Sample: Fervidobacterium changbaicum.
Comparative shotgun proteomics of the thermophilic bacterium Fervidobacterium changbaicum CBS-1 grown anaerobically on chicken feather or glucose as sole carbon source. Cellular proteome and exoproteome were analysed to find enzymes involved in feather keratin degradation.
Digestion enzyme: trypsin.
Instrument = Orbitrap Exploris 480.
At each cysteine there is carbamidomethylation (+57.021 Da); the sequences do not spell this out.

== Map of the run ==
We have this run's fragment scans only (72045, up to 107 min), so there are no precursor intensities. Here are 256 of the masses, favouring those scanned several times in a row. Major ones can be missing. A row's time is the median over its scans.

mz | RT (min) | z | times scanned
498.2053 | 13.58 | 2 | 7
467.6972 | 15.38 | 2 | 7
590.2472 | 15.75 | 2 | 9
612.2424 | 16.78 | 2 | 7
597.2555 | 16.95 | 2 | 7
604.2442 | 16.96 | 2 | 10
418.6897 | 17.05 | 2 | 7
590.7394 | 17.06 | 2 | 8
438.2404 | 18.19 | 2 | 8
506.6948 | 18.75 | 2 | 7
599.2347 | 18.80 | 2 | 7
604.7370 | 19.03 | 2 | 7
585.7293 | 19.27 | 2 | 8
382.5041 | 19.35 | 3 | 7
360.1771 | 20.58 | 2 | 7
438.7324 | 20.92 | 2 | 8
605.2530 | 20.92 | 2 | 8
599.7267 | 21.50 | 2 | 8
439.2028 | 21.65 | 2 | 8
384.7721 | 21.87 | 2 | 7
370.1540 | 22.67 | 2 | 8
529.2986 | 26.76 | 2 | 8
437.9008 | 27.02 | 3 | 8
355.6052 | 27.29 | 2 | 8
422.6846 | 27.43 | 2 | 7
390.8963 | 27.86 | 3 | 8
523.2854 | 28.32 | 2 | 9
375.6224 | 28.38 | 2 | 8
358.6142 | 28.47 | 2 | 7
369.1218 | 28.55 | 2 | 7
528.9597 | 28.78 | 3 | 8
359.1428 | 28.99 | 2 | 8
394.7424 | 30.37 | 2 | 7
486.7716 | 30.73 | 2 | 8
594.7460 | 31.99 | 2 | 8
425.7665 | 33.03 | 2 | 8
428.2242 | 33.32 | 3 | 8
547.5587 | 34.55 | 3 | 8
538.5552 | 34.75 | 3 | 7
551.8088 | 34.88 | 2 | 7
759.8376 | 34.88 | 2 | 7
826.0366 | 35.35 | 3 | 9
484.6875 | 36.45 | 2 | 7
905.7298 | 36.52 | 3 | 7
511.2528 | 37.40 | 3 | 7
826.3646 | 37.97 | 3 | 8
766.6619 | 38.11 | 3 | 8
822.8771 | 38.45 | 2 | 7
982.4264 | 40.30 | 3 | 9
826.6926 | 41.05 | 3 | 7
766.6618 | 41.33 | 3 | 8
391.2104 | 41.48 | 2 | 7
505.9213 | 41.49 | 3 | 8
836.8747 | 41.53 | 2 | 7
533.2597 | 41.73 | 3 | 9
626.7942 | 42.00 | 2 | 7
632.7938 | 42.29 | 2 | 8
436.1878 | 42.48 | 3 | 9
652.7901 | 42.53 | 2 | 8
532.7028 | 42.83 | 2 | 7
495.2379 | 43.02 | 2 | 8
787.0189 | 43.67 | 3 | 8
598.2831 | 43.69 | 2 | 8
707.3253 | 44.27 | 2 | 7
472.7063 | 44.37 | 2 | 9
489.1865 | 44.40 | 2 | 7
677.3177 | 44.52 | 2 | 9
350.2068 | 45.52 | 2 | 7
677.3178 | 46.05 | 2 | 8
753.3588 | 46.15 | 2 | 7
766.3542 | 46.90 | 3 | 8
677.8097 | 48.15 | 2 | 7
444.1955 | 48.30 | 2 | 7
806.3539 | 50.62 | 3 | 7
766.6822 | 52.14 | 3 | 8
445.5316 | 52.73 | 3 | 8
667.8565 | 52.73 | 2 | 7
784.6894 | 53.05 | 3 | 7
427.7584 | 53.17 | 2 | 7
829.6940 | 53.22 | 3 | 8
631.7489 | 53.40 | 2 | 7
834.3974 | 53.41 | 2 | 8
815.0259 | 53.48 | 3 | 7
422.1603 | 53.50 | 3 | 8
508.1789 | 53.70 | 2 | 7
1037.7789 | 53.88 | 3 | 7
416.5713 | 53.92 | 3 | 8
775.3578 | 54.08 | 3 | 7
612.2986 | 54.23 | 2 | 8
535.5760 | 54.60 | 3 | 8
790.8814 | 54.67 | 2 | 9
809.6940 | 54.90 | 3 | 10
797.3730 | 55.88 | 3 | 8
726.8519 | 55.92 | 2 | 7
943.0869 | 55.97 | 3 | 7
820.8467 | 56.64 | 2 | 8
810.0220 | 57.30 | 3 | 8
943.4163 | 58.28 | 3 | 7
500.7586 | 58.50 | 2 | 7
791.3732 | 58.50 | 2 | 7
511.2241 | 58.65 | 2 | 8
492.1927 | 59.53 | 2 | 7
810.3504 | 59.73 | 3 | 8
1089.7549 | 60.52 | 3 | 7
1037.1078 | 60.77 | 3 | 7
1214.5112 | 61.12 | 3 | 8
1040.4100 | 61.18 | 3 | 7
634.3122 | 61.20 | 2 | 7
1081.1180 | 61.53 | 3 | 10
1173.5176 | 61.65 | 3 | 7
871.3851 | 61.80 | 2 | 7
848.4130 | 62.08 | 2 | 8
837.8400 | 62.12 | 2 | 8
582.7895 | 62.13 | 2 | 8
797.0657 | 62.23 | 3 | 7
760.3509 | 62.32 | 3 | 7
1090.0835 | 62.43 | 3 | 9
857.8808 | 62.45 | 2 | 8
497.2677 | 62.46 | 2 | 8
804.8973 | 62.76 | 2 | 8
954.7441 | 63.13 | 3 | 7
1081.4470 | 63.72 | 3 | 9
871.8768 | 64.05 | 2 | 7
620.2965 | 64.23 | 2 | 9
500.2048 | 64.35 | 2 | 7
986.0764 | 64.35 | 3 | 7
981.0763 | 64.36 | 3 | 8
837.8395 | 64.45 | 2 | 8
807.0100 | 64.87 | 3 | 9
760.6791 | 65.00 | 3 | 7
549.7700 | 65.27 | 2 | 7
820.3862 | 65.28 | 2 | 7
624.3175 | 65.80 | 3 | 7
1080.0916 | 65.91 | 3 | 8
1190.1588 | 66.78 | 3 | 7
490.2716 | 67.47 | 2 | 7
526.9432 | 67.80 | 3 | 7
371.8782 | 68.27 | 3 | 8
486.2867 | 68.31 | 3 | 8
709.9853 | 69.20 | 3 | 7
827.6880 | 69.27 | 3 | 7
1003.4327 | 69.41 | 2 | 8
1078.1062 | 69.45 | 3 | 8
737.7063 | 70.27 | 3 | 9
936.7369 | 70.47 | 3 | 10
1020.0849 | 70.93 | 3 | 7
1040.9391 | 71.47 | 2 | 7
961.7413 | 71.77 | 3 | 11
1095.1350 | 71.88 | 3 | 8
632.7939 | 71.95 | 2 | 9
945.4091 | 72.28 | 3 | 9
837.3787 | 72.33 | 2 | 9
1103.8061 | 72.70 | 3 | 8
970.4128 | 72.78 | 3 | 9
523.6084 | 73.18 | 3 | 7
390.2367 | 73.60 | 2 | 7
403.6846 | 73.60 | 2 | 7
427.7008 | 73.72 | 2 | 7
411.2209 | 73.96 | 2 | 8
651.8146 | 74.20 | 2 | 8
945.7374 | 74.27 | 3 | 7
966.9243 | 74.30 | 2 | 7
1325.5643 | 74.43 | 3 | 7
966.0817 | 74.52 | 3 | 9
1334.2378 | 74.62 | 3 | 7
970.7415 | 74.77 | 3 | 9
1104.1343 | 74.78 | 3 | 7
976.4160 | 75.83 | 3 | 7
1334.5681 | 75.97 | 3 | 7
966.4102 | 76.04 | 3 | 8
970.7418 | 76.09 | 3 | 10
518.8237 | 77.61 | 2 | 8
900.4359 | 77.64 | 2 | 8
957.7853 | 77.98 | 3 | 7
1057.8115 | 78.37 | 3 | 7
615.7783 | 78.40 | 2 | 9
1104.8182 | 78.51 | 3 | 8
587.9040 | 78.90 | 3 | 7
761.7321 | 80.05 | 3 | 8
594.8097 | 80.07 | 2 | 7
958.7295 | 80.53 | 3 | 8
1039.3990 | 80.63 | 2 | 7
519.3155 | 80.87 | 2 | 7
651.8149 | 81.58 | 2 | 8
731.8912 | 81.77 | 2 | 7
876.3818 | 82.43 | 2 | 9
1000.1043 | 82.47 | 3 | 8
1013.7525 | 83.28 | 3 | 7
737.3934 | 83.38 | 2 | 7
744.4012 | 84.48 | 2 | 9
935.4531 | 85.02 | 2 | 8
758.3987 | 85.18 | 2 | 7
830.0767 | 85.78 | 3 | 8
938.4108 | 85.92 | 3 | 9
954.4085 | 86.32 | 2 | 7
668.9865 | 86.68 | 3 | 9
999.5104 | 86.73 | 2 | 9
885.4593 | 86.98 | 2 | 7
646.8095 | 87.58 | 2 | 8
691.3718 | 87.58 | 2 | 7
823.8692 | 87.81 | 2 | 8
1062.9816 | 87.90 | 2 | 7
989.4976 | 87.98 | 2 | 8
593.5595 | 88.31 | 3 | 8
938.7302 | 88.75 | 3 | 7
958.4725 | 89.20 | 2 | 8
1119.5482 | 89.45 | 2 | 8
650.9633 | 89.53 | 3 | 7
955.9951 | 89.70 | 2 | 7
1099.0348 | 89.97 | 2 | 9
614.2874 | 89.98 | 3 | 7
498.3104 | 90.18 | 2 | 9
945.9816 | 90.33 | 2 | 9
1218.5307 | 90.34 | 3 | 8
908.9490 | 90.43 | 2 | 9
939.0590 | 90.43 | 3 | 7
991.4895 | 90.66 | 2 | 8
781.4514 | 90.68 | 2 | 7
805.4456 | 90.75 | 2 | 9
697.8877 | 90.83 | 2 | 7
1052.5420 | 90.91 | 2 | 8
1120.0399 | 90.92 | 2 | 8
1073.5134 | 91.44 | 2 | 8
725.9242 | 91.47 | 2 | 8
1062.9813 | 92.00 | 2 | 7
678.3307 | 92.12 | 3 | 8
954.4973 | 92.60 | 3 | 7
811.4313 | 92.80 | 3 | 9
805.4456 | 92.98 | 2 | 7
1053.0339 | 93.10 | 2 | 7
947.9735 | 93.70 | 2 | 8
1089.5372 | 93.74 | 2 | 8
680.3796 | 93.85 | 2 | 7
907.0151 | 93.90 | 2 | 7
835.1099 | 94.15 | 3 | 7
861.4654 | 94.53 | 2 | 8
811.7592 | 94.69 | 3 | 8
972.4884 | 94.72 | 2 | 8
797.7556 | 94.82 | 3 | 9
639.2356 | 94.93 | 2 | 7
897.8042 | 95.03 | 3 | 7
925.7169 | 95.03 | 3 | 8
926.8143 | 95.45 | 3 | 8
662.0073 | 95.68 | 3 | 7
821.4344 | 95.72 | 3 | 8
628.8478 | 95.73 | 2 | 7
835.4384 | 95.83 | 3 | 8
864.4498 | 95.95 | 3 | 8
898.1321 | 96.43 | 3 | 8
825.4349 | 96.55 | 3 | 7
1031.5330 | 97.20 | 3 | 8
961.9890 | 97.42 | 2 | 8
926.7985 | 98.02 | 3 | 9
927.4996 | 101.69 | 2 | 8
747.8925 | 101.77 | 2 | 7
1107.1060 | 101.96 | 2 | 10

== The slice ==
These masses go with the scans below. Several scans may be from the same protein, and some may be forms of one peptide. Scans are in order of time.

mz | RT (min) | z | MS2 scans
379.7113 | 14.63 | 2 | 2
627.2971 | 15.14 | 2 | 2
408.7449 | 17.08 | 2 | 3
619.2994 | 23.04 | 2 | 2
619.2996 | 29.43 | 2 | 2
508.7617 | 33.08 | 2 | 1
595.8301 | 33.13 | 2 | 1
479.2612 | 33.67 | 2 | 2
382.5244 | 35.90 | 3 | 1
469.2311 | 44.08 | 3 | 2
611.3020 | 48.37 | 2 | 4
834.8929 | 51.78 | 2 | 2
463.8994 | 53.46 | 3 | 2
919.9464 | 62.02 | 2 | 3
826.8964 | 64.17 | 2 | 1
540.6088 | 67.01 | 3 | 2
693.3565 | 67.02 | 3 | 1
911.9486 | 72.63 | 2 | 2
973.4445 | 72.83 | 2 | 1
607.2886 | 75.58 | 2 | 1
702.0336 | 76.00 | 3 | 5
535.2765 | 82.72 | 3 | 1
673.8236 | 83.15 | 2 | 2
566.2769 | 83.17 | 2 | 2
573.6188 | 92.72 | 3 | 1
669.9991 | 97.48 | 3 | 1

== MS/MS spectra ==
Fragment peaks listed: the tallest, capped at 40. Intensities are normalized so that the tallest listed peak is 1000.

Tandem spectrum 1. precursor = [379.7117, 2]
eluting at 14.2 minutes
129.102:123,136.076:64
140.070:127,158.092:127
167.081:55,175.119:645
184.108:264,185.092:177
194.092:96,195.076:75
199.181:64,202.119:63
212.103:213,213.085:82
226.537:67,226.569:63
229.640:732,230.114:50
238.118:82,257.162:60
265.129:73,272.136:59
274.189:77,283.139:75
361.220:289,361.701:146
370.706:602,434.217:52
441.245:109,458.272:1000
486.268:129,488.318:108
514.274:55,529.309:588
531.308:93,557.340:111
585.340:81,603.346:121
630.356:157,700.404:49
Peak assignments: 175.119 (y1) | 274.189 (y2) | 361.220 (y3) | 458.272 (y4) | 229.640 (y4++) | 529.309 (y5) | 630.356 (y6) | 230.114 (b2) | 158.092 (y1-NH3) | 257.162 (y2-NH3) | 441.245 (y4-NH3) | 212.103 (b2-H2O) | 213.085 (b2-NH3) | 283.139 (b3-H2O) | 202.119 (a2) | 370.706 (precursor-H2O++) | 167.081 (internal PS-H2O) | 185.092 (internal PS)
Ranked matches: {"QTAPSVR": "99%"}

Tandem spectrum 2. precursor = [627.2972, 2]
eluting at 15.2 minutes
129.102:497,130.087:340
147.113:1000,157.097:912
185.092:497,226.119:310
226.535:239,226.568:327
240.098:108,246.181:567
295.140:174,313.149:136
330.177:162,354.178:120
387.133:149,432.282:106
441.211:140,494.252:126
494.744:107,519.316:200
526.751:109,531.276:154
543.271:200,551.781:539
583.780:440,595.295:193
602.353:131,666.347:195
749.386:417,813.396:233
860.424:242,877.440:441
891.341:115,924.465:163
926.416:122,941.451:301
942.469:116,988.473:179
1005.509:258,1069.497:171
Peak assignments: 147.113 (y1) | 246.181 (y2) | 432.282 (y4) | 519.316 (y5) | 666.347 (y6) | 813.396 (y7) | 941.451 (y8) | 1069.497 (y9) | 583.780 (y10++) | 185.092 (b2) | 313.149 (b3) | 441.211 (b4) | 129.102 (y1-H2O) | 130.087 (y1-NH3) | 602.353 (y6-CH4SO) | 749.386 (y7-CH4SO) | 877.440 (y8-CH4SO) | 1005.509 (y9-CH4SO) | 526.751 (y9-NH3++) | 551.781 (y10-CH4SO++) | 295.140 (b3-H2O) | 891.341 (b8-H2O) | 157.097 (a2) | 595.295 (precursor-CH4SO++) | 226.119 (internal PQ) | 354.178 (internal PQQ)
Ranked matches: {"SPQQM[Oxidation]M[Oxidation]SSVVK": "99%"}

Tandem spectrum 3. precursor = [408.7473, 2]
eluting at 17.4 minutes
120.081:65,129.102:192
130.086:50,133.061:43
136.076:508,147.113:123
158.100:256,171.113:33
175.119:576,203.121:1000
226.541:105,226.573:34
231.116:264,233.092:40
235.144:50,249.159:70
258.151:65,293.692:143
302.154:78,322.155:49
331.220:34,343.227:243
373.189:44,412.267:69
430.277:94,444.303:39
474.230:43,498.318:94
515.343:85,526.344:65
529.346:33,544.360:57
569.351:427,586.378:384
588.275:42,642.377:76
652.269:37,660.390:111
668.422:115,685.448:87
Peak assignments: 175.119 (y1) | 331.220 (y2) | 444.303 (y3) | 515.343 (y4) | 586.378 (y5) | 293.692 (y5++) | 685.448 (y6) | 343.227 (y6++) | 231.116 (b2) | 302.154 (b3) | 373.189 (b4) | 642.377 (b6) | 498.318 (y4-NH3) | 569.351 (y5-NH3) | 668.422 (y6-NH3) | 203.121 (a2) | 171.113 (internal VA) | 412.267 (internal AAIR)
Ranked matches: {"MVAAIRR": "50%", "MVAALRR": "50%"}
Mass alone cannot separate the I and L versions.

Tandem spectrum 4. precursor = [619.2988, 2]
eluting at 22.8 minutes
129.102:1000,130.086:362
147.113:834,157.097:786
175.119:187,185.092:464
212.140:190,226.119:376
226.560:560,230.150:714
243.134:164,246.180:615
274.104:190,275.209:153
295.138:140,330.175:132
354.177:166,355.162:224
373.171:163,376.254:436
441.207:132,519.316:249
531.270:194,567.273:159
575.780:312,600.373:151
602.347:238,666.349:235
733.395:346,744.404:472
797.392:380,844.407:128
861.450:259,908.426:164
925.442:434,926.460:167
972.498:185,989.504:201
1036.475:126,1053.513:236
Compared with scan 2, this peptide measures about 16.00 Da lighter. The peaks in common include scan 2's b2, b4, y1, y2, y5 and y6. Moved by the same mass, divided by the ion's charge: that scan's y7 to 797.392, y8 to 925.442, y9 to 1053.513, y10++ to 575.780.
Peak assignments: 147.113 (y1) | 246.180 (y2) | 519.316 (y5) | 666.349 (y6) | 797.392 (y7) | 925.442 (y8) | 1053.513 (y9) | 575.780 (y10++) | 185.092 (b2) | 441.207 (b4) | 129.102 (y1-H2O) | 130.086 (y1-NH3) | 602.347 (y6-CH4SO) | 733.395 (y7-CH4SO) | 861.450 (y8-CH4SO) | 908.426 (y8-NH3) | 989.504 (y9-CH4SO) | 1036.475 (y9-NH3) | 567.273 (y10-NH3++) | 295.138 (b3-H2O) | 157.097 (a2) | 226.119 (internal PQ) | 354.177 (internal PQQ)
Ranked matches: {"SPQQMM[Oxidation]SSVVK": "98%"}

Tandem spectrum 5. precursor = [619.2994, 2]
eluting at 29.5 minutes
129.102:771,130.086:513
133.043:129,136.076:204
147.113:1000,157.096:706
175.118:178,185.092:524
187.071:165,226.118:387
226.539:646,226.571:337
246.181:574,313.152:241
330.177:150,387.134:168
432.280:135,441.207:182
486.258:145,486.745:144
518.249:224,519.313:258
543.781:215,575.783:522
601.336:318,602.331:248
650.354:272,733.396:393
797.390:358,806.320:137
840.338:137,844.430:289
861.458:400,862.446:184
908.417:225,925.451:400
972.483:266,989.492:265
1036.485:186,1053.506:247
The same precursor as scan 4, but 7 min later. A modification may sit on another residue here, which would move the fragments between the two sites. Recurring here: scan 4's b4, y1, y2, y5, y7, y8, y9 and y10++.
Peak assignments: 147.113 (y1) | 246.181 (y2) | 432.280 (y4) | 519.313 (y5) | 650.354 (y6) | 797.390 (y7) | 925.451 (y8) | 1053.506 (y9) | 575.783 (y10++) | 185.092 (b2) | 313.152 (b3) | 441.207 (b4) | 806.320 (b7) | 129.102 (y1-H2O) | 130.086 (y1-NH3) | 733.396 (y7-CH4SO) | 908.417 (y8-NH3) | 1036.485 (y9-NH3) | 518.249 (y9-H2O++) | 543.781 (y10-CH4SO++) | 157.096 (a2) | 226.118 (internal PQ)
Ranked matches: {"SPQQM[Oxidation]MSSVVK": "95%"}

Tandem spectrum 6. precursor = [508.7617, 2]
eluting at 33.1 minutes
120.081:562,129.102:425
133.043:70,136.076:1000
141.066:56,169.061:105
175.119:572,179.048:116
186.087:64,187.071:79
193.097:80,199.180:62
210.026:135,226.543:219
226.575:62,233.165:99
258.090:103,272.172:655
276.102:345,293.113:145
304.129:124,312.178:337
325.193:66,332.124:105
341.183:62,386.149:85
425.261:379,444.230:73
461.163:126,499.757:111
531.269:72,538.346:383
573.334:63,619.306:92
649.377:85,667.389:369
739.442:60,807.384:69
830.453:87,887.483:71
Peak assignments: 175.119 (y1) | 312.178 (y2) | 425.261 (y3) | 538.346 (y4) | 667.389 (y5) | 830.453 (y6) | 187.071 (b2) | 649.377 (y5-H2O) | 325.193 (y5-H2O++) | 169.061 (b2-H2O) | 332.124 (b3-H2O) | 461.163 (b4-H2O) | 499.757 (precursor-H2O++) | 293.113 (internal YE) | 136.076 (Y immonium)
Ranked matches: {"EGYELIHR": "99%"}

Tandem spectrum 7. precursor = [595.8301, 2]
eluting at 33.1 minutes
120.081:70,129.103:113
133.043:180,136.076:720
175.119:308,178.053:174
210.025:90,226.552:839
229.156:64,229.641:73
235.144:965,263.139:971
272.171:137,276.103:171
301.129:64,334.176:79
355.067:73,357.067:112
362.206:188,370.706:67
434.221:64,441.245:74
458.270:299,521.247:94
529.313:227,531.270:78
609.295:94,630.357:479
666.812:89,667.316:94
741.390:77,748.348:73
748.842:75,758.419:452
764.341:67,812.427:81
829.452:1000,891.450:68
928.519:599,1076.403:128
Compared with scan 1, the neutral mass is about 432.24 Da heavier. The peaks in common include that scan's y1, y4, y5 and y6.
Peak assignments: 175.119 (y1) | 458.270 (y4) | 529.313 (y5) | 630.357 (y6) | 758.419 (y7) | 829.452 (y8) | 928.519 (y9) | 263.139 (b2) | 362.206 (b3) | 441.245 (y4-NH3) | 741.390 (y7-NH3) | 370.706 (y7-H2O++) | 812.427 (b8-H2O) | 235.144 (a2) | 334.176 (internal YVA) | 136.076 (Y immonium)
Ranked matches: {"VYVAQTAPSVR": "99%"}

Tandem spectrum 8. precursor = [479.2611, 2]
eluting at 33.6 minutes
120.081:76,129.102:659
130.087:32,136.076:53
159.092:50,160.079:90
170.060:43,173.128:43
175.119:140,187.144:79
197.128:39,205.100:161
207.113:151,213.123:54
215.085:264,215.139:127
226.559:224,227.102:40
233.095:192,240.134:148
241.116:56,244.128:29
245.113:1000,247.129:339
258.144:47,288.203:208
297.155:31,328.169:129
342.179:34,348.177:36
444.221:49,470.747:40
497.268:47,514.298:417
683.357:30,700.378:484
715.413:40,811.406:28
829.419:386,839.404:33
Peak assignments: 175.119 (y1) | 288.203 (y2) | 514.298 (y4) | 700.378 (y5) | 829.419 (y6) | 258.144 (b2) | 444.221 (b3) | 497.268 (y4-NH3) | 683.357 (y5-NH3) | 342.179 (y5-NH3++) | 811.406 (y6-H2O) | 240.134 (b2-H2O) | 241.116 (b2-NH3) | 470.747 (precursor-NH3++) | 159.092 (W immonium)
Ranked matches: {"KEWPELR": "99%"}

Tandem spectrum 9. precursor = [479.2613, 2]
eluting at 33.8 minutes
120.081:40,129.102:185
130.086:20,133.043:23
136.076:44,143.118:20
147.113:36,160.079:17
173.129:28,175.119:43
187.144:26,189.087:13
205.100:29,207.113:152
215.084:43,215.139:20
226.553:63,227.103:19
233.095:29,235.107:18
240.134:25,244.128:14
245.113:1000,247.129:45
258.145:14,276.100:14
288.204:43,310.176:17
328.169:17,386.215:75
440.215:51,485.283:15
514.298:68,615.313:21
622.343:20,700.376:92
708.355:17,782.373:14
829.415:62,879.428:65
The same precursor as scan 8 and at about the same time. Shared peaks include scan 8's b2, y1, y2, y4, y5 and y6.
Peak assignments: 175.119 (y1) | 288.204 (y2) | 514.298 (y4) | 700.376 (y5) | 829.415 (y6) | 258.145 (b2) | 240.134 (b2-H2O)
Ranked matches: {"KEWPELR": "85%"}

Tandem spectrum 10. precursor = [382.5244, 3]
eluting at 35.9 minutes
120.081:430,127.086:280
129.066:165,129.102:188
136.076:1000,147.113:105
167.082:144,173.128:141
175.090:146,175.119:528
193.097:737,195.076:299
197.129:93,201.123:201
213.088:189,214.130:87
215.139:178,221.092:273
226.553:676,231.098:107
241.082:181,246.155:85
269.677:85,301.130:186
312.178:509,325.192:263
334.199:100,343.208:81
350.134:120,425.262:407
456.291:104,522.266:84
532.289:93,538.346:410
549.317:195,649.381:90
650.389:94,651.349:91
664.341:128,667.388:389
Against scan 6, the neutral mass is about 129.04 Da heavier. Shared peaks include that scan's y1, y2, y3, y4 and y5.
Peak assignments: 175.119 (y1) | 312.178 (y2) | 425.262 (y3) | 538.346 (y4) | 269.677 (y4++) | 667.388 (y5) | 334.199 (y5++) | 649.381 (y5-H2O) | 325.192 (y5-H2O++) | 241.082 (b2-H2O) | 231.098 (a2) | 193.097 (internal GY-CO) | 221.092 (internal GY) | 350.134 (internal EGY) | 136.076 (Y immonium)
Ranked matches: {"EEGYELIHR": "99%"}

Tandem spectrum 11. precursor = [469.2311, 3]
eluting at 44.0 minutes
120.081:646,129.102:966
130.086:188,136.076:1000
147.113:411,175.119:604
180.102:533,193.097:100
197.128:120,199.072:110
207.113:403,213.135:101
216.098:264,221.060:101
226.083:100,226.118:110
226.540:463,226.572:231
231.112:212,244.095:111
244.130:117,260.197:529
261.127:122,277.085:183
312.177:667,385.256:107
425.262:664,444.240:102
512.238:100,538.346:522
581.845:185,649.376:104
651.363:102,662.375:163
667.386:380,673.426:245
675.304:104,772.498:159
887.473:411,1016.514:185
Relative to scan 10, this peptide measures about 260.12 Da heavier. Shared peaks include scan 10's y1, y2, y3, y4 and y5.
Peak assignments: 175.119 (y1) | 312.177 (y2) | 425.262 (y3) | 213.135 (y3++) | 538.346 (y4) | 667.386 (y5) | 887.473 (y7) | 444.240 (y7++) | 1016.514 (y8) | 261.127 (b2) | 649.376 (y5-H2O) | 197.128 (b2-CH4SO) | 512.238 (b5-CH4SO) | 277.085 (internal M[Oxidation]E) | 136.076 (Y immonium)
Ranked matches: {"IM[Oxidation]EEGYELIHR": "99%"}

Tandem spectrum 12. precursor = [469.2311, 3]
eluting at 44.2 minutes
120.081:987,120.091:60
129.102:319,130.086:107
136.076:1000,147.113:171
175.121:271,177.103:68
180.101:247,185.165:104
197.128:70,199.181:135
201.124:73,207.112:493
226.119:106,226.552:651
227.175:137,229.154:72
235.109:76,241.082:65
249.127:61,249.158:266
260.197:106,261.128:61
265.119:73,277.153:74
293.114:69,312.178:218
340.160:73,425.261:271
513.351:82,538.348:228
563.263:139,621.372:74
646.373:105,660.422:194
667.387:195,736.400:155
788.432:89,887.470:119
The same precursor as scan 11 and at about the same time. The peaks in common include scan 11's b2, y1, y2, y3, y4, y5 and y7.
Peak assignments: 175.121 (y1) | 312.178 (y2) | 425.261 (y3) | 538.348 (y4) | 667.387 (y5) | 887.470 (y7) | 261.128 (b2) | 197.128 (b2-CH4SO) | 136.076 (Y immonium)
Ranked matches: {"IM[Oxidation]EEGYELIHR": "99%"}

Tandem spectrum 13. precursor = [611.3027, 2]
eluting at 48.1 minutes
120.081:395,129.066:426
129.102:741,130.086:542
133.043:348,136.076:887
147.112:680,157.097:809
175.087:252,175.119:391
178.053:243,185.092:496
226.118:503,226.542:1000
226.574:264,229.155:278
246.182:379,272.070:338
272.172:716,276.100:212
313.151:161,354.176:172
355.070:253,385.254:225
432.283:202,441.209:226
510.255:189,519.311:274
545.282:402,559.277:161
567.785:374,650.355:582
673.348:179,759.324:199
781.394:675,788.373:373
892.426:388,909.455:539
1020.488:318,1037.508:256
Relative to scan 4, the neutral mass is about 15.99 Da lighter. Shared peaks include that scan's b2, b4, y1, y2 and y5. Moved by the same mass, divided by the ion's charge: that scan's y6 to 650.355, y7 to 781.394, y8 to 909.455, y9 to 1037.508, y10++ to 567.785.
Peak assignments: 147.112 (y1) | 246.182 (y2) | 432.283 (y4) | 519.311 (y5) | 650.355 (y6) | 781.394 (y7) | 909.455 (y8) | 1037.508 (y9) | 567.785 (y10++) | 185.092 (b2) | 313.151 (b3) | 441.209 (b4) | 129.102 (y1-H2O) | 130.086 (y1-NH3) | 229.155 (y2-NH3) | 892.426 (y8-NH3) | 1020.488 (y9-NH3) | 510.255 (y9-H2O++) | 559.277 (y10-NH3++) | 157.097 (a2) | 226.118 (internal PQ) | 354.176 (internal PQQ)
Ranked matches: {"SPQQMMSSVVK": "99%"}

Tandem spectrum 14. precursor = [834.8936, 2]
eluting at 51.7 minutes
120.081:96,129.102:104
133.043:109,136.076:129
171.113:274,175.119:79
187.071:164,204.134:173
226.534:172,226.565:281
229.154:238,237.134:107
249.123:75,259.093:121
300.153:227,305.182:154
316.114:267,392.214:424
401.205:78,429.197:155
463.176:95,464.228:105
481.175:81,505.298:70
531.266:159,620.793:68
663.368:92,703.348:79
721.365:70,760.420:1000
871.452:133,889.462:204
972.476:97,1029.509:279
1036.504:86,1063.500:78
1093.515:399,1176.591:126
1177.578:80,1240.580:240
Peak assignments: 204.134 (y2) | 305.182 (y3) | 392.214 (y4) | 505.298 (y5) | 663.368 (y7) | 760.420 (y8) | 889.462 (y9) | 1036.504 (y10) | 1093.515 (y11) | 1240.580 (y12) | 620.793 (y12++) | 171.113 (b2) | 300.153 (b3) | 429.197 (b4) | 129.102 (y1-H2O) | 871.452 (y9-H2O) | 1176.591 (y12-CH4SO) | 401.205 (a4) | 187.071 (internal GE) | 259.093 (internal EE) | 316.114 (internal GEE) | 481.175 (internal EFGM[Oxidation]) | 120.081 (F immonium)
Ranked matches: {"IGEEFGM[Oxidation]EPGTISTGK": "99%"}

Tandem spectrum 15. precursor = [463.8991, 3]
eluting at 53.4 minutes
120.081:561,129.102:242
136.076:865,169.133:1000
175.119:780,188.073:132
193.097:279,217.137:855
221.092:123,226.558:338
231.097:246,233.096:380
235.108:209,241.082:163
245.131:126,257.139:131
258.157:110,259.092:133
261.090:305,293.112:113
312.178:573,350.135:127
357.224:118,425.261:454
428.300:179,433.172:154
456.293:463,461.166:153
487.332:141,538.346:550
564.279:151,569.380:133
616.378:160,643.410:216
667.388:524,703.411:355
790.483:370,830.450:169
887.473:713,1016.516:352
Compared with scan 11, the neutral mass is about 16.00 Da lighter. Recurring here: that scan's y1, y2, y3, y4, y5, y7 and y8. Moved by the same mass: scan 11's b2 to 245.131.
Peak assignments: 175.119 (y1) | 312.178 (y2) | 425.261 (y3) | 538.346 (y4) | 667.388 (y5) | 830.450 (y6) | 887.473 (y7) | 1016.516 (y8) | 245.131 (b2) | 564.279 (y9-H2O++) | 217.137 (a2) | 193.097 (internal GY-CO) | 221.092 (internal GY) | 231.097 (internal EE-CO) | 233.096 (internal ME-CO) | 241.082 (internal EE-H2O) | 259.092 (internal EE) | 261.090 (internal ME) | 293.112 (internal YE) | 350.135 (internal EGY) | 136.076 (Y immonium)
Ranked matches: {"IMEEGYELIHR": "99%"}

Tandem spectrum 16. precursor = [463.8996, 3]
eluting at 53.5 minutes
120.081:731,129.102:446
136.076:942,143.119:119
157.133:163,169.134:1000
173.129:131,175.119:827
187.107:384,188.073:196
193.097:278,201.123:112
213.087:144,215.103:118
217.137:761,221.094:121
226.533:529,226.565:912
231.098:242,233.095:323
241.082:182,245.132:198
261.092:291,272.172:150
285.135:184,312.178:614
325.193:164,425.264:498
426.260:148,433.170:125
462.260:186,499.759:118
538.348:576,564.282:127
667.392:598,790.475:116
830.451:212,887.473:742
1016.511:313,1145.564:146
Same precursor as scan 15 and at about the same time. Recurring here: scan 15's y1, y2, y3, y4, y5, y6, y7 and y8.
Peak assignments: 175.119 (y1) | 312.178 (y2) | 425.264 (y3) | 538.348 (y4) | 667.392 (y5) | 830.451 (y6) | 887.473 (y7) | 1016.511 (y8) | 1145.564 (y9) | 245.132 (b2) | 325.193 (y5-H2O++) | 499.759 (y8-H2O++) | 564.282 (y9-H2O++) | 217.137 (a2) | 193.097 (internal GY-CO) | 221.094 (internal GY) | 233.095 (internal ME-CO) | 261.092 (internal ME) | 136.076 (Y immonium)
Ranked matches: {"IMEEGYELIHR": "99%"}

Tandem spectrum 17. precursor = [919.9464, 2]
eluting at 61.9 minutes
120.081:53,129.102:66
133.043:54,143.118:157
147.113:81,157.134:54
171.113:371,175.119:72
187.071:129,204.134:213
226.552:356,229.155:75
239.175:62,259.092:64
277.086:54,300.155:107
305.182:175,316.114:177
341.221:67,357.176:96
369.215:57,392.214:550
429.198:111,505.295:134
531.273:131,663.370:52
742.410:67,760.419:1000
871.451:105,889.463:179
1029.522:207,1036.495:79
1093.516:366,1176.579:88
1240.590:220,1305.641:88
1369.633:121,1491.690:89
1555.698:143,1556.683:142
Against scan 14, the neutral mass is about 170.11 Da heavier. Recurring here: that scan's y4, y5, y7, y8, y9, y10, y11 and y12. Shifted by that mass: scan 14's b2 to 341.221 (b4 here).
Peak assignments: 147.113 (y1) | 204.134 (y2) | 305.182 (y3) | 392.214 (y4) | 505.295 (y5) | 663.370 (y7) | 760.419 (y8) | 889.463 (y9) | 1036.495 (y10) | 1093.516 (y11) | 1240.590 (y12) | 1369.633 (y13) | 1555.698 (y15) | 171.113 (b2) | 341.221 (b4) | 129.102 (y1-H2O) | 742.410 (y8-H2O) | 871.451 (y9-H2O) | 1029.522 (y11-CH4SO) | 1305.641 (y13-CH4SO) | 1491.690 (y15-CH4SO) | 143.118 (a2) | 187.071 (internal GE) | 259.092 (internal EE) | 277.086 (internal M[Oxidation]E) | 300.155 (internal IGE) | 316.114 (internal GEE) | 369.215 (internal PGTI) | 429.198 (internal IGEE) | 120.081 (F immonium)
Ranked matches: {"VAIGEEFGM[Oxidation]EPGTISTGK": "99%"}

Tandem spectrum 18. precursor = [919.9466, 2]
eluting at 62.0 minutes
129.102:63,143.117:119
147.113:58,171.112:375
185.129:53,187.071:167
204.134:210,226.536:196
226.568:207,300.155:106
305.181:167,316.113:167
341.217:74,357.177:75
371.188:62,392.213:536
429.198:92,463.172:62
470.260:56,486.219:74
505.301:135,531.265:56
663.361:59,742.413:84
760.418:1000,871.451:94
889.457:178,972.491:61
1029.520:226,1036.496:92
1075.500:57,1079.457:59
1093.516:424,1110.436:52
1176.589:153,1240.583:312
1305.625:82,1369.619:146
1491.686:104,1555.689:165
The same precursor as scan 17 and at about the same time. The peaks in common include that scan's y7, y8, y9, y10, y11, y12, y13 and y15.
Peak assignments: 147.113 (y1) | 204.134 (y2) | 305.181 (y3) | 392.213 (y4) | 505.301 (y5) | 663.361 (y7) | 760.418 (y8) | 889.457 (y9) | 1036.496 (y10) | 1093.516 (y11) | 1240.583 (y12) | 1369.619 (y13) | 1555.689 (y15) | 171.112 (b2) | 341.217 (b4) | 470.260 (b5) | 129.102 (y1-H2O) | 742.413 (y8-H2O) | 871.451 (y9-H2O) | 972.491 (y10-CH4SO) | 1029.520 (y11-CH4SO) | 1075.500 (y11-H2O) | 1176.589 (y12-CH4SO) | 1305.625 (y13-CH4SO) | 1491.686 (y15-CH4SO) | 143.117 (a2) | 185.129 (internal AI) | 187.071 (internal GE) | 300.155 (internal IGE) | 316.113 (internal GEE) | 371.188 (internal AIGE) | 429.198 (internal IGEE)
Ranked matches: {"VAIGEEFGM[Oxidation]EPGTISTGK": "99%"}

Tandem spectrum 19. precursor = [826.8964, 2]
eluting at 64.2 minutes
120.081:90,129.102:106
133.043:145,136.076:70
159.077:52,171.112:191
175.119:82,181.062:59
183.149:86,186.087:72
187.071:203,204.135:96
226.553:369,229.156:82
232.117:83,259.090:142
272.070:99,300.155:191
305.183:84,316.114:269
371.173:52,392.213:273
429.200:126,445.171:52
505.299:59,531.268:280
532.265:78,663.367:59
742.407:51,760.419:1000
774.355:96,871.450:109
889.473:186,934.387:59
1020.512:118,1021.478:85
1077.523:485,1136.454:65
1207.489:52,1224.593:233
Against scan 14, this peptide measures about 15.99 Da lighter. The peaks in common include that scan's b4, y2, y3, y4, y5, y7, y8 and y9. Moved by the same mass: that scan's y10 to 1020.512, y11 to 1077.523, y12 to 1224.593.
Peak assignments: 204.135 (y2) | 305.183 (y3) | 392.213 (y4) | 505.299 (y5) | 663.367 (y7) | 760.419 (y8) | 889.473 (y9) | 1020.512 (y10) | 1077.523 (y11) | 1224.593 (y12) | 171.112 (b2) | 300.155 (b3) | 429.200 (b4) | 129.102 (y1-H2O) | 742.407 (y8-H2O) | 871.450 (y9-H2O) | 159.077 (internal GT) | 187.071 (internal GE) | 259.090 (internal EE) | 316.114 (internal GEE) | 120.081 (F immonium)
Ranked matches: {"IGEEFGMEPGTISTGK": "99%"}

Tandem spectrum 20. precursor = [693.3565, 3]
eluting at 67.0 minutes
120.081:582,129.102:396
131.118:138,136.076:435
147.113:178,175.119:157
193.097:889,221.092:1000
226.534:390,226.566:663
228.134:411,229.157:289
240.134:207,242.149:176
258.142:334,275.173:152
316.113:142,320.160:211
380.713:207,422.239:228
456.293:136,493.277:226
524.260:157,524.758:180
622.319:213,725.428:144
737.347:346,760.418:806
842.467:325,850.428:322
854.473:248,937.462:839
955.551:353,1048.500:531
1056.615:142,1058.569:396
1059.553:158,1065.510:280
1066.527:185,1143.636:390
Compared with scan 19, this peptide measures about 425.27 Da heavier. The peaks in common include that scan's y8. Moved by the same mass: scan 19's b3 to 725.428 (b7 here), b4 to 854.473 (b8 here).
Peak assignments: 147.113 (y1) | 760.418 (y8) | 380.713 (y8++) | 725.428 (b7) | 854.473 (b8) | 1058.569 (b10) | 129.102 (y1-H2O) | 120.081 (b2-NH3++)
Ranked matches: {"VRVAIGEEFGMEPGTISTGK": "90%"}

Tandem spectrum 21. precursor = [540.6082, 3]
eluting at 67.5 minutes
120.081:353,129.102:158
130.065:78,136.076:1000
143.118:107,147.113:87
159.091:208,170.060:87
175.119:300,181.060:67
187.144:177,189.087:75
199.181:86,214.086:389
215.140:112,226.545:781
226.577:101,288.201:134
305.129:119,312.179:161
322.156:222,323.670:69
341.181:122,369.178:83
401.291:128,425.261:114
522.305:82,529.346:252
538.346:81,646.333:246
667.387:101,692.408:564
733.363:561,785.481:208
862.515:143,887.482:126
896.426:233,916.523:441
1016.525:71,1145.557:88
Against scan 11, this peptide measures about 214.13 Da heavier. The peaks in common include scan 11's y1, y2, y3, y4, y5, y7 and y8.
Peak assignments: 175.119 (y1) | 312.179 (y2) | 425.261 (y3) | 538.346 (y4) | 667.387 (y5) | 887.482 (y7) | 1016.525 (y8) | 1145.557 (y9) | 215.140 (b2) | 187.144 (a2) | 136.076 (Y immonium)
Ranked matches: {"LTIM[Oxidation]EEGYELIHR": "99%"}

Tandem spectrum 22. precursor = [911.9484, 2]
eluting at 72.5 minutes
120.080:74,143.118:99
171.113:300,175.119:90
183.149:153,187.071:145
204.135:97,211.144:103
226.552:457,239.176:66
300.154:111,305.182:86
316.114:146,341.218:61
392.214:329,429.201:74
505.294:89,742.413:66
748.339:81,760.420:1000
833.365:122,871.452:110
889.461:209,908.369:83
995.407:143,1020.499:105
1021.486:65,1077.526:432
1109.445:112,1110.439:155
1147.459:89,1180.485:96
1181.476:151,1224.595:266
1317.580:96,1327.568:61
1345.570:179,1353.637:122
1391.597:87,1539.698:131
Compared with scan 17, the neutral mass is about 16.00 Da lighter. Shared peaks include that scan's b2, b4, y2, y3, y4, y5, y8 and y9. Shifted by that mass: scan 17's y10 to 1020.499, y11 to 1077.526, y12 to 1224.595, y13 to 1353.637, y15 to 1539.698.
Peak assignments: 204.135 (y2) | 305.182 (y3) | 392.214 (y4) | 505.294 (y5) | 760.420 (y8) | 889.461 (y9) | 1020.499 (y10) | 1077.526 (y11) | 1224.595 (y12) | 1353.637 (y13) | 1539.698 (y15) | 171.113 (b2) | 341.218 (b4) | 742.413 (y8-H2O) | 871.452 (y9-H2O) | 143.118 (a2) | 187.071 (internal GE) | 300.154 (internal IGE) | 316.114 (internal GEE) | 429.201 (internal IGEE) | 120.080 (F immonium)
Ranked matches: {"VAIGEEFGMEPGTISTGK": "99%"}

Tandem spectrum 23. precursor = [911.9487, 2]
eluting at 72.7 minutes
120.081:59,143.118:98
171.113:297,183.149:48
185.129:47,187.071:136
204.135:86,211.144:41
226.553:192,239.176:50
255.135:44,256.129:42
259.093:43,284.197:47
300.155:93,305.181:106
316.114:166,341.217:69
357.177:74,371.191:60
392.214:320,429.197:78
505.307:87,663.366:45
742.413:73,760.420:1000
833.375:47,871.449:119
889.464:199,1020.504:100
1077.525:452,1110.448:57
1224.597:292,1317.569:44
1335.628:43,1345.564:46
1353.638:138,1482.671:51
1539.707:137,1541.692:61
The same precursor as scan 22 and at about the same time. The peaks in common include that scan's y4, y8, y9, y10, y11, y12, y13 and y15.
Peak assignments: 204.135 (y2) | 305.181 (y3) | 392.214 (y4) | 663.366 (y7) | 760.420 (y8) | 889.464 (y9) | 1020.504 (y10) | 1077.525 (y11) | 1224.597 (y12) | 1353.638 (y13) | 1482.671 (y14) | 1539.707 (y15) | 171.113 (b2) | 284.197 (b3) | 341.217 (b4) | 742.413 (y8-H2O) | 871.449 (y9-H2O) | 1335.628 (y13-H2O) | 143.118 (a2) | 185.129 (internal AI) | 187.071 (internal GE) | 256.129 (internal PGT) | 259.093 (internal EE) | 300.155 (internal IGE) | 316.114 (internal GEE) | 371.191 (internal AIGE) | 429.197 (internal IGEE) | 120.081 (F immonium)
Ranked matches: {"VAIGEEFGMEPGTISTGK": "99%"}

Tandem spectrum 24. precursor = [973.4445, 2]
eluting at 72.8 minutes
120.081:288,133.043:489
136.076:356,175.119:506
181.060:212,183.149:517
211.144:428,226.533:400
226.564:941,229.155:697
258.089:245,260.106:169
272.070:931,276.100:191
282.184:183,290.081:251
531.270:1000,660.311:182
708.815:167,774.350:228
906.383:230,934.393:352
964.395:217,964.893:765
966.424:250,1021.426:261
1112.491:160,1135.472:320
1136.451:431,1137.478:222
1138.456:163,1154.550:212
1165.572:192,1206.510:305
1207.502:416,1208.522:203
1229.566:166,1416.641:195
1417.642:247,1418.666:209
Peak assignments: 175.119 (y1) | 1229.566 (y10) | 260.106 (b2) | 774.350 (b7) | 1154.550 (y9-H2O) | 1165.572 (y10-CH4SO) | 133.043 (C(cam) immonium) | 136.076 (Y immonium)
Ranked matches: {"VCSEIQGM[Oxidation]NIYSMIER": "55%", "VCSEIQGMNIYSM[Oxidation]IER": "35%"}
The doubt is over which residue is modified.

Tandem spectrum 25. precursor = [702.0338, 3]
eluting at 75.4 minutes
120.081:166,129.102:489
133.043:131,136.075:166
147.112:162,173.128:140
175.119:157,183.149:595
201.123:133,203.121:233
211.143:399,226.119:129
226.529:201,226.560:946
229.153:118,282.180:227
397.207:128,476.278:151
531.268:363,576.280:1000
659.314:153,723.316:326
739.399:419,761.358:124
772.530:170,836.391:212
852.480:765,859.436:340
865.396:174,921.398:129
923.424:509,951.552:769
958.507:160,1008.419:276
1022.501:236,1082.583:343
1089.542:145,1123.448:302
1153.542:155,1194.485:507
Peak assignments: 147.112 (y1) | 576.280 (y5) | 723.316 (y6) | 836.391 (y7) | 923.424 (y8) | 1022.501 (y9) | 1153.542 (y10) | 739.399 (b7) | 852.480 (b8) | 951.552 (b9) | 476.278 (b9++) | 1082.583 (b10) | 129.102 (y1-H2O) | 201.123 (y2-NH3) | 659.314 (y6-CH4SO) | 859.436 (y8-CH4SO) | 958.507 (y9-CH4SO) | 1089.542 (y10-CH4SO) | 133.043 (C(cam) immonium)
Ranked matches: {"IGVKPEDIVMVSIM[Oxidation]PCTAK": "99%"}

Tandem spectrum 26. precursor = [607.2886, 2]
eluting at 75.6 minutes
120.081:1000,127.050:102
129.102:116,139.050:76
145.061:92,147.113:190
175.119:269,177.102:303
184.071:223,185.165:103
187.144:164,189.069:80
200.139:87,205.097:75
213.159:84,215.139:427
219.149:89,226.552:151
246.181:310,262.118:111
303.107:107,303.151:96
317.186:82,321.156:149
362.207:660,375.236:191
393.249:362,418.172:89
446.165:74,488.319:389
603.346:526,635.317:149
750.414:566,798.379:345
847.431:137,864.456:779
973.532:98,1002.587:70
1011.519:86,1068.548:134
Peak assignments: 175.119 (y1) | 635.317 (y5) | 798.379 (y6) | 189.069 (b2)
Ranked matches: {"GMNIYSMIER": "90%"}

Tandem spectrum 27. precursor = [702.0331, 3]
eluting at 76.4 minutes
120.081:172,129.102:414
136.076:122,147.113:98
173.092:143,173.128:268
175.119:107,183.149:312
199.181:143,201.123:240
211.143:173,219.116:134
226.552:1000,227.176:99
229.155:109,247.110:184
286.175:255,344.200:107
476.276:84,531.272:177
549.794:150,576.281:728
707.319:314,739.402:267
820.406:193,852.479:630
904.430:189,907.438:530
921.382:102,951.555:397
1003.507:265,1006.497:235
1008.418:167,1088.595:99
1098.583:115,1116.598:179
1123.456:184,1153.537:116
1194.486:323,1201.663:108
The same precursor as scan 25. A modification may sit on another residue here, which would move the fragments between the two sites. Shared peaks include that scan's b7, b8, b9, b9++, y1, y5 and y10.
Peak assignments: 147.113 (y1) | 576.281 (y5) | 707.319 (y6) | 820.406 (y7) | 907.438 (y8) | 1006.497 (y9) | 1153.537 (y10) | 739.402 (b7) | 852.479 (b8) | 951.555 (b9) | 476.276 (b9++) | 1098.583 (b10) | 549.794 (b10++) | 129.102 (y1-H2O) | 201.123 (y2-NH3) | 173.092 (internal TA) | 219.116 (internal VM[Oxidation]-CO) | 247.110 (internal VM[Oxidation])
Ranked matches: {"IGVKPEDIVM[Oxidation]VSIMPCTAK": "99%"}

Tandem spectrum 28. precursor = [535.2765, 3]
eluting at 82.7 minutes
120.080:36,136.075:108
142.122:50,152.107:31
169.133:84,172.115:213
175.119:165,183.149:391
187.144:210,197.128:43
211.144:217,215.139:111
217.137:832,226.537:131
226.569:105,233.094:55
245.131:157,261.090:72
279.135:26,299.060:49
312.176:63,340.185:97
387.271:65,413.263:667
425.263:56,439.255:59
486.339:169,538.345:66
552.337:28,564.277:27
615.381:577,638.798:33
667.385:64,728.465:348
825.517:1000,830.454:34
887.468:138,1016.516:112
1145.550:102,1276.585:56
Compared with scan 21, this peptide measures about 16.00 Da lighter. Shared peaks include that scan's y1, y2, y3, y4, y5, y7, y8 and y9.
Peak assignments: 175.119 (y1) | 312.176 (y2) | 425.263 (y3) | 538.345 (y4) | 667.385 (y5) | 830.454 (y6) | 887.468 (y7) | 1016.516 (y8) | 1145.550 (y9) | 1276.585 (y10) | 638.798 (y10++) | 215.139 (b2) | 564.277 (y9-H2O++) | 197.128 (b2-H2O) | 187.144 (a2) | 136.075 (Y immonium)
Ranked matches: {"LTIMEEGYELIHR": "99%"}

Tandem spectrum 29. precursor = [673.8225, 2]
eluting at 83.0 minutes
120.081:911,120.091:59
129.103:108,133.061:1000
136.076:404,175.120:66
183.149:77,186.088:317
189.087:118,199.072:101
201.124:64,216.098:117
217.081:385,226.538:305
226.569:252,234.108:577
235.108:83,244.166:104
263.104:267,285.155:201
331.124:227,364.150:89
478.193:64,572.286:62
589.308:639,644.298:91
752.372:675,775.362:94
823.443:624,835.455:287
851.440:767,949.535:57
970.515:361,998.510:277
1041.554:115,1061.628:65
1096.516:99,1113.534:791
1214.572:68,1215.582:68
Peak assignments: 133.061 (y1) | 234.108 (y2) | 589.308 (b5) | 752.372 (b6) | 851.440 (b7) | 998.510 (b8) | 1113.534 (b9) | 1214.572 (b10) | 216.098 (y2-H2O) | 217.081 (y2-NH3) | 331.124 (y3-H2O) | 478.193 (y4-H2O) | 572.286 (b5-NH3) | 1096.516 (b9-NH3) | 823.443 (a7) | 970.515 (a8) | 235.108 (internal FD-CO) | 263.104 (internal FD) | 364.150 (internal FDT) | 120.081 (F immonium) | 136.076 (Y immonium) | 1215.582 (b10 isotope)
Ranked matches: {"RLGFDYVFDTN": "99%"}

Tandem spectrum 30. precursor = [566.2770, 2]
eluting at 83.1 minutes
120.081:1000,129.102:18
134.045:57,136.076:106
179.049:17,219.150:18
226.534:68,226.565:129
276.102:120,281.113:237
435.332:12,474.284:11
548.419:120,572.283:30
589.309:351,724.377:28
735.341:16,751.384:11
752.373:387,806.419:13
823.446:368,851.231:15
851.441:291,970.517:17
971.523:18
Against scan 29, this peptide measures about 215.09 Da lighter. Shared peaks include scan 29's b5, b6 and b7.
Peak assignments: 134.045 (y1) | 281.113 (y2) | 474.284 (b4) | 589.309 (b5) | 752.373 (b6) | 851.441 (b7) | 572.283 (b5-NH3) | 735.341 (b6-NH3) | 724.377 (a6) | 823.446 (a7) | 120.081 (F immonium) | 136.076 (Y immonium)
Ranked matches: {"RLGFDYVFD": "99%"}

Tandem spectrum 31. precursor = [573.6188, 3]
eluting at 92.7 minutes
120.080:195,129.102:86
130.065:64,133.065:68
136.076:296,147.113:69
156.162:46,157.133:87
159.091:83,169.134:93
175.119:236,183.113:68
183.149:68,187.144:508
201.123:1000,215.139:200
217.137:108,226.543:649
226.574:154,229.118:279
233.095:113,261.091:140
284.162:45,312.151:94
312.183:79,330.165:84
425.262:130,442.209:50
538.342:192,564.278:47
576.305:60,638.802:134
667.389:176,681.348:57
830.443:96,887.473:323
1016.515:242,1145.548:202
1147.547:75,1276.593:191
Compared with scan 28, the neutral mass is about 115.03 Da heavier. The peaks in common include that scan's y4, y5, y6, y7, y8, y9, y10 and y10++. Shifted by that mass: that scan's b2 to 330.165 (b3 here).
Peak assignments: 175.119 (y1) | 425.262 (y3) | 538.342 (y4) | 667.389 (y5) | 830.443 (y6) | 887.473 (y7) | 1016.515 (y8) | 1145.548 (y9) | 1276.593 (y10) | 638.802 (y10++) | 229.118 (b2) | 330.165 (b3) | 564.278 (y9-H2O++) | 312.151 (b3-H2O) | 201.123 (a2) | 187.144 (internal LT-CO) | 215.139 (internal LT) | 233.095 (internal ME-CO) | 261.091 (internal ME) | 136.076 (Y immonium)
Ranked matches: {"DLTIMEEGYELIHR": "99%"}

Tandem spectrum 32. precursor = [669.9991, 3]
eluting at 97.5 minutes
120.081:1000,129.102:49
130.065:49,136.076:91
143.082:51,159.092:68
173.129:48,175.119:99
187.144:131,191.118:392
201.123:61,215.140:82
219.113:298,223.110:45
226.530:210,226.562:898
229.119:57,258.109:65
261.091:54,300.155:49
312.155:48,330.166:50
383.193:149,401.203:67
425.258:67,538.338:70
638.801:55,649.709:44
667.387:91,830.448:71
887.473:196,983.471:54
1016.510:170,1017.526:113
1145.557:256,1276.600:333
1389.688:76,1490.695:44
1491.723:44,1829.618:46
Compared with scan 31, this peptide measures about 289.14 Da heavier. The peaks in common include scan 31's y4, y5, y6, y7, y8, y9, y10 and y10++.
Peak assignments: 175.119 (y1) | 425.258 (y3) | 538.338 (y4) | 667.387 (y5) | 830.448 (y6) | 887.473 (y7) | 1016.510 (y8) | 1145.557 (y9) | 1276.600 (y10) | 638.801 (y10++) | 1389.688 (y11) | 219.113 (b2) | 191.118 (a2) | 143.082 (internal AA) | 187.144 (internal LT-CO) | 201.123 (internal DL-CO) | 215.140 (internal LT) | 229.119 (internal DL) | 258.109 (internal AAD) | 261.091 (internal ME) | 300.155 (internal ADL) | 312.155 (internal DLT-H2O) | 330.166 (internal DLT) | 401.203 (internal ADLT) | 120.081 (F immonium) | 136.076 (Y immonium)
Ranked matches: {"FAADLTIMEEGYELIHR": "99%"}

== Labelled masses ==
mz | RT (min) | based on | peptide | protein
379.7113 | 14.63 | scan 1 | QTAPSVR | 4Fe-4S dicluster domain-containing protein (A0ABX5QU33)
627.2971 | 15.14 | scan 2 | SPQQM[Oxidation]M[Oxidation]SSVVK | 4Fe-4S dicluster domain-containing protein (A0ABX5QU33)
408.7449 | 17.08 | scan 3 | MVAAIRR (I or L uncertain) | 4Fe-4S dicluster domain-containing protein (A0ABX5QU33)
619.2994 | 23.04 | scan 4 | SPQQMM[Oxidation]SSVVK | 4Fe-4S dicluster domain-containing protein (A0ABX5QU33)
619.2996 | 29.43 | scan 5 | SPQQM[Oxidation]MSSVVK | 4Fe-4S dicluster domain-containing protein (A0ABX5QU33)
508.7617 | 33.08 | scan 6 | EGYELIHR | 4Fe-4S dicluster domain-containing protein (A0ABX5QU33)
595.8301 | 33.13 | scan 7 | VYVAQTAPSVR | 4Fe-4S dicluster domain-containing protein (A0ABX5QU33)
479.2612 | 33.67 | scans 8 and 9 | KEWPELR | 4Fe-4S dicluster domain-containing protein (A0ABX5QU33)
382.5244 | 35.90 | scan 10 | EEGYELIHR | 4Fe-4S dicluster domain-containing protein (A0ABX5QU33)
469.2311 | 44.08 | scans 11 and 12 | IM[Oxidation]EEGYELIHR | 4Fe-4S dicluster domain-containing protein (A0ABX5QU33)
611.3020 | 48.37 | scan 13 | SPQQMMSSVVK | 4Fe-4S dicluster domain-containing protein (A0ABX5QU33)
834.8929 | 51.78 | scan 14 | IGEEFGM[Oxidation]EPGTISTGK | 4Fe-4S dicluster domain-containing protein (A0ABX5QU33)
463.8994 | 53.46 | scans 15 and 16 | IMEEGYELIHR | 4Fe-4S dicluster domain-containing protein (A0ABX5QU33)
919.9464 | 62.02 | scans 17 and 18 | VAIGEEFGM[Oxidation]EPGTISTGK | 4Fe-4S dicluster domain-containing protein (A0ABX5QU33)
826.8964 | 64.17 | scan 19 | IGEEFGMEPGTISTGK | 4Fe-4S dicluster domain-containing protein (A0ABX5QU33)
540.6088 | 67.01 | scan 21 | LTIM[Oxidation]EEGYELIHR | 4Fe-4S dicluster domain-containing protein (A0ABX5QU33)
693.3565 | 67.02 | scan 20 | VRVAIGEEFGMEPGTISTGK | 4Fe-4S dicluster domain-containing protein (A0ABX5QU33)
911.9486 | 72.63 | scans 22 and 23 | VAIGEEFGMEPGTISTGK | 4Fe-4S dicluster domain-containing protein (A0ABX5QU33)
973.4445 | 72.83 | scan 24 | VCSEIQGM[Oxidation]NIYSMIER (site uncertain) | 4Fe-4S dicluster domain-containing protein (A0ABX5QU33)
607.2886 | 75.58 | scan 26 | GMNIYSMIER | 4Fe-4S dicluster domain-containing protein (A0ABX5QU33)
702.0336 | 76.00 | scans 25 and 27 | IGVKPEDIVM[Oxidation]VSIMPCTAK | 4Fe-4S dicluster domain-containing protein (A0ABX5QU33)
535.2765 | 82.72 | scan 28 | LTIMEEGYELIHR | 4Fe-4S dicluster domain-containing protein (A0ABX5QU33)
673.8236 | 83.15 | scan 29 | RLGFDYVFDTN | 4Fe-4S dicluster domain-containing protein (A0ABX5QU33)
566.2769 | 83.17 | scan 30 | RLGFDYVFD | 4Fe-4S dicluster domain-containing protein (A0ABX5QU33)
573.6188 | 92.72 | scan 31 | DLTIMEEGYELIHR | 4Fe-4S dicluster domain-containing protein (A0ABX5QU33)
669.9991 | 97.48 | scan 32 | FAADLTIMEEGYELIHR | 4Fe-4S dicluster domain-containing protein (A0ABX5QU33)

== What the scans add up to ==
- Scans 1, 2, 3, 4, 5, 6, 7, 8, 9, 10, 11, 12, 13, 14, 15, 16, 17, 18, 19, 20, 21, 22, 23, 24, 25, 26, 27, 28, 29, 30, 31 and 32: 19 peptides of 4Fe-4S dicluster domain-containing protein (CBS1_09600, A0ABX5QU33). These scans cover residues 155-170, 225-287, 310-316, 324-334 and 341-359 of its 588 residues.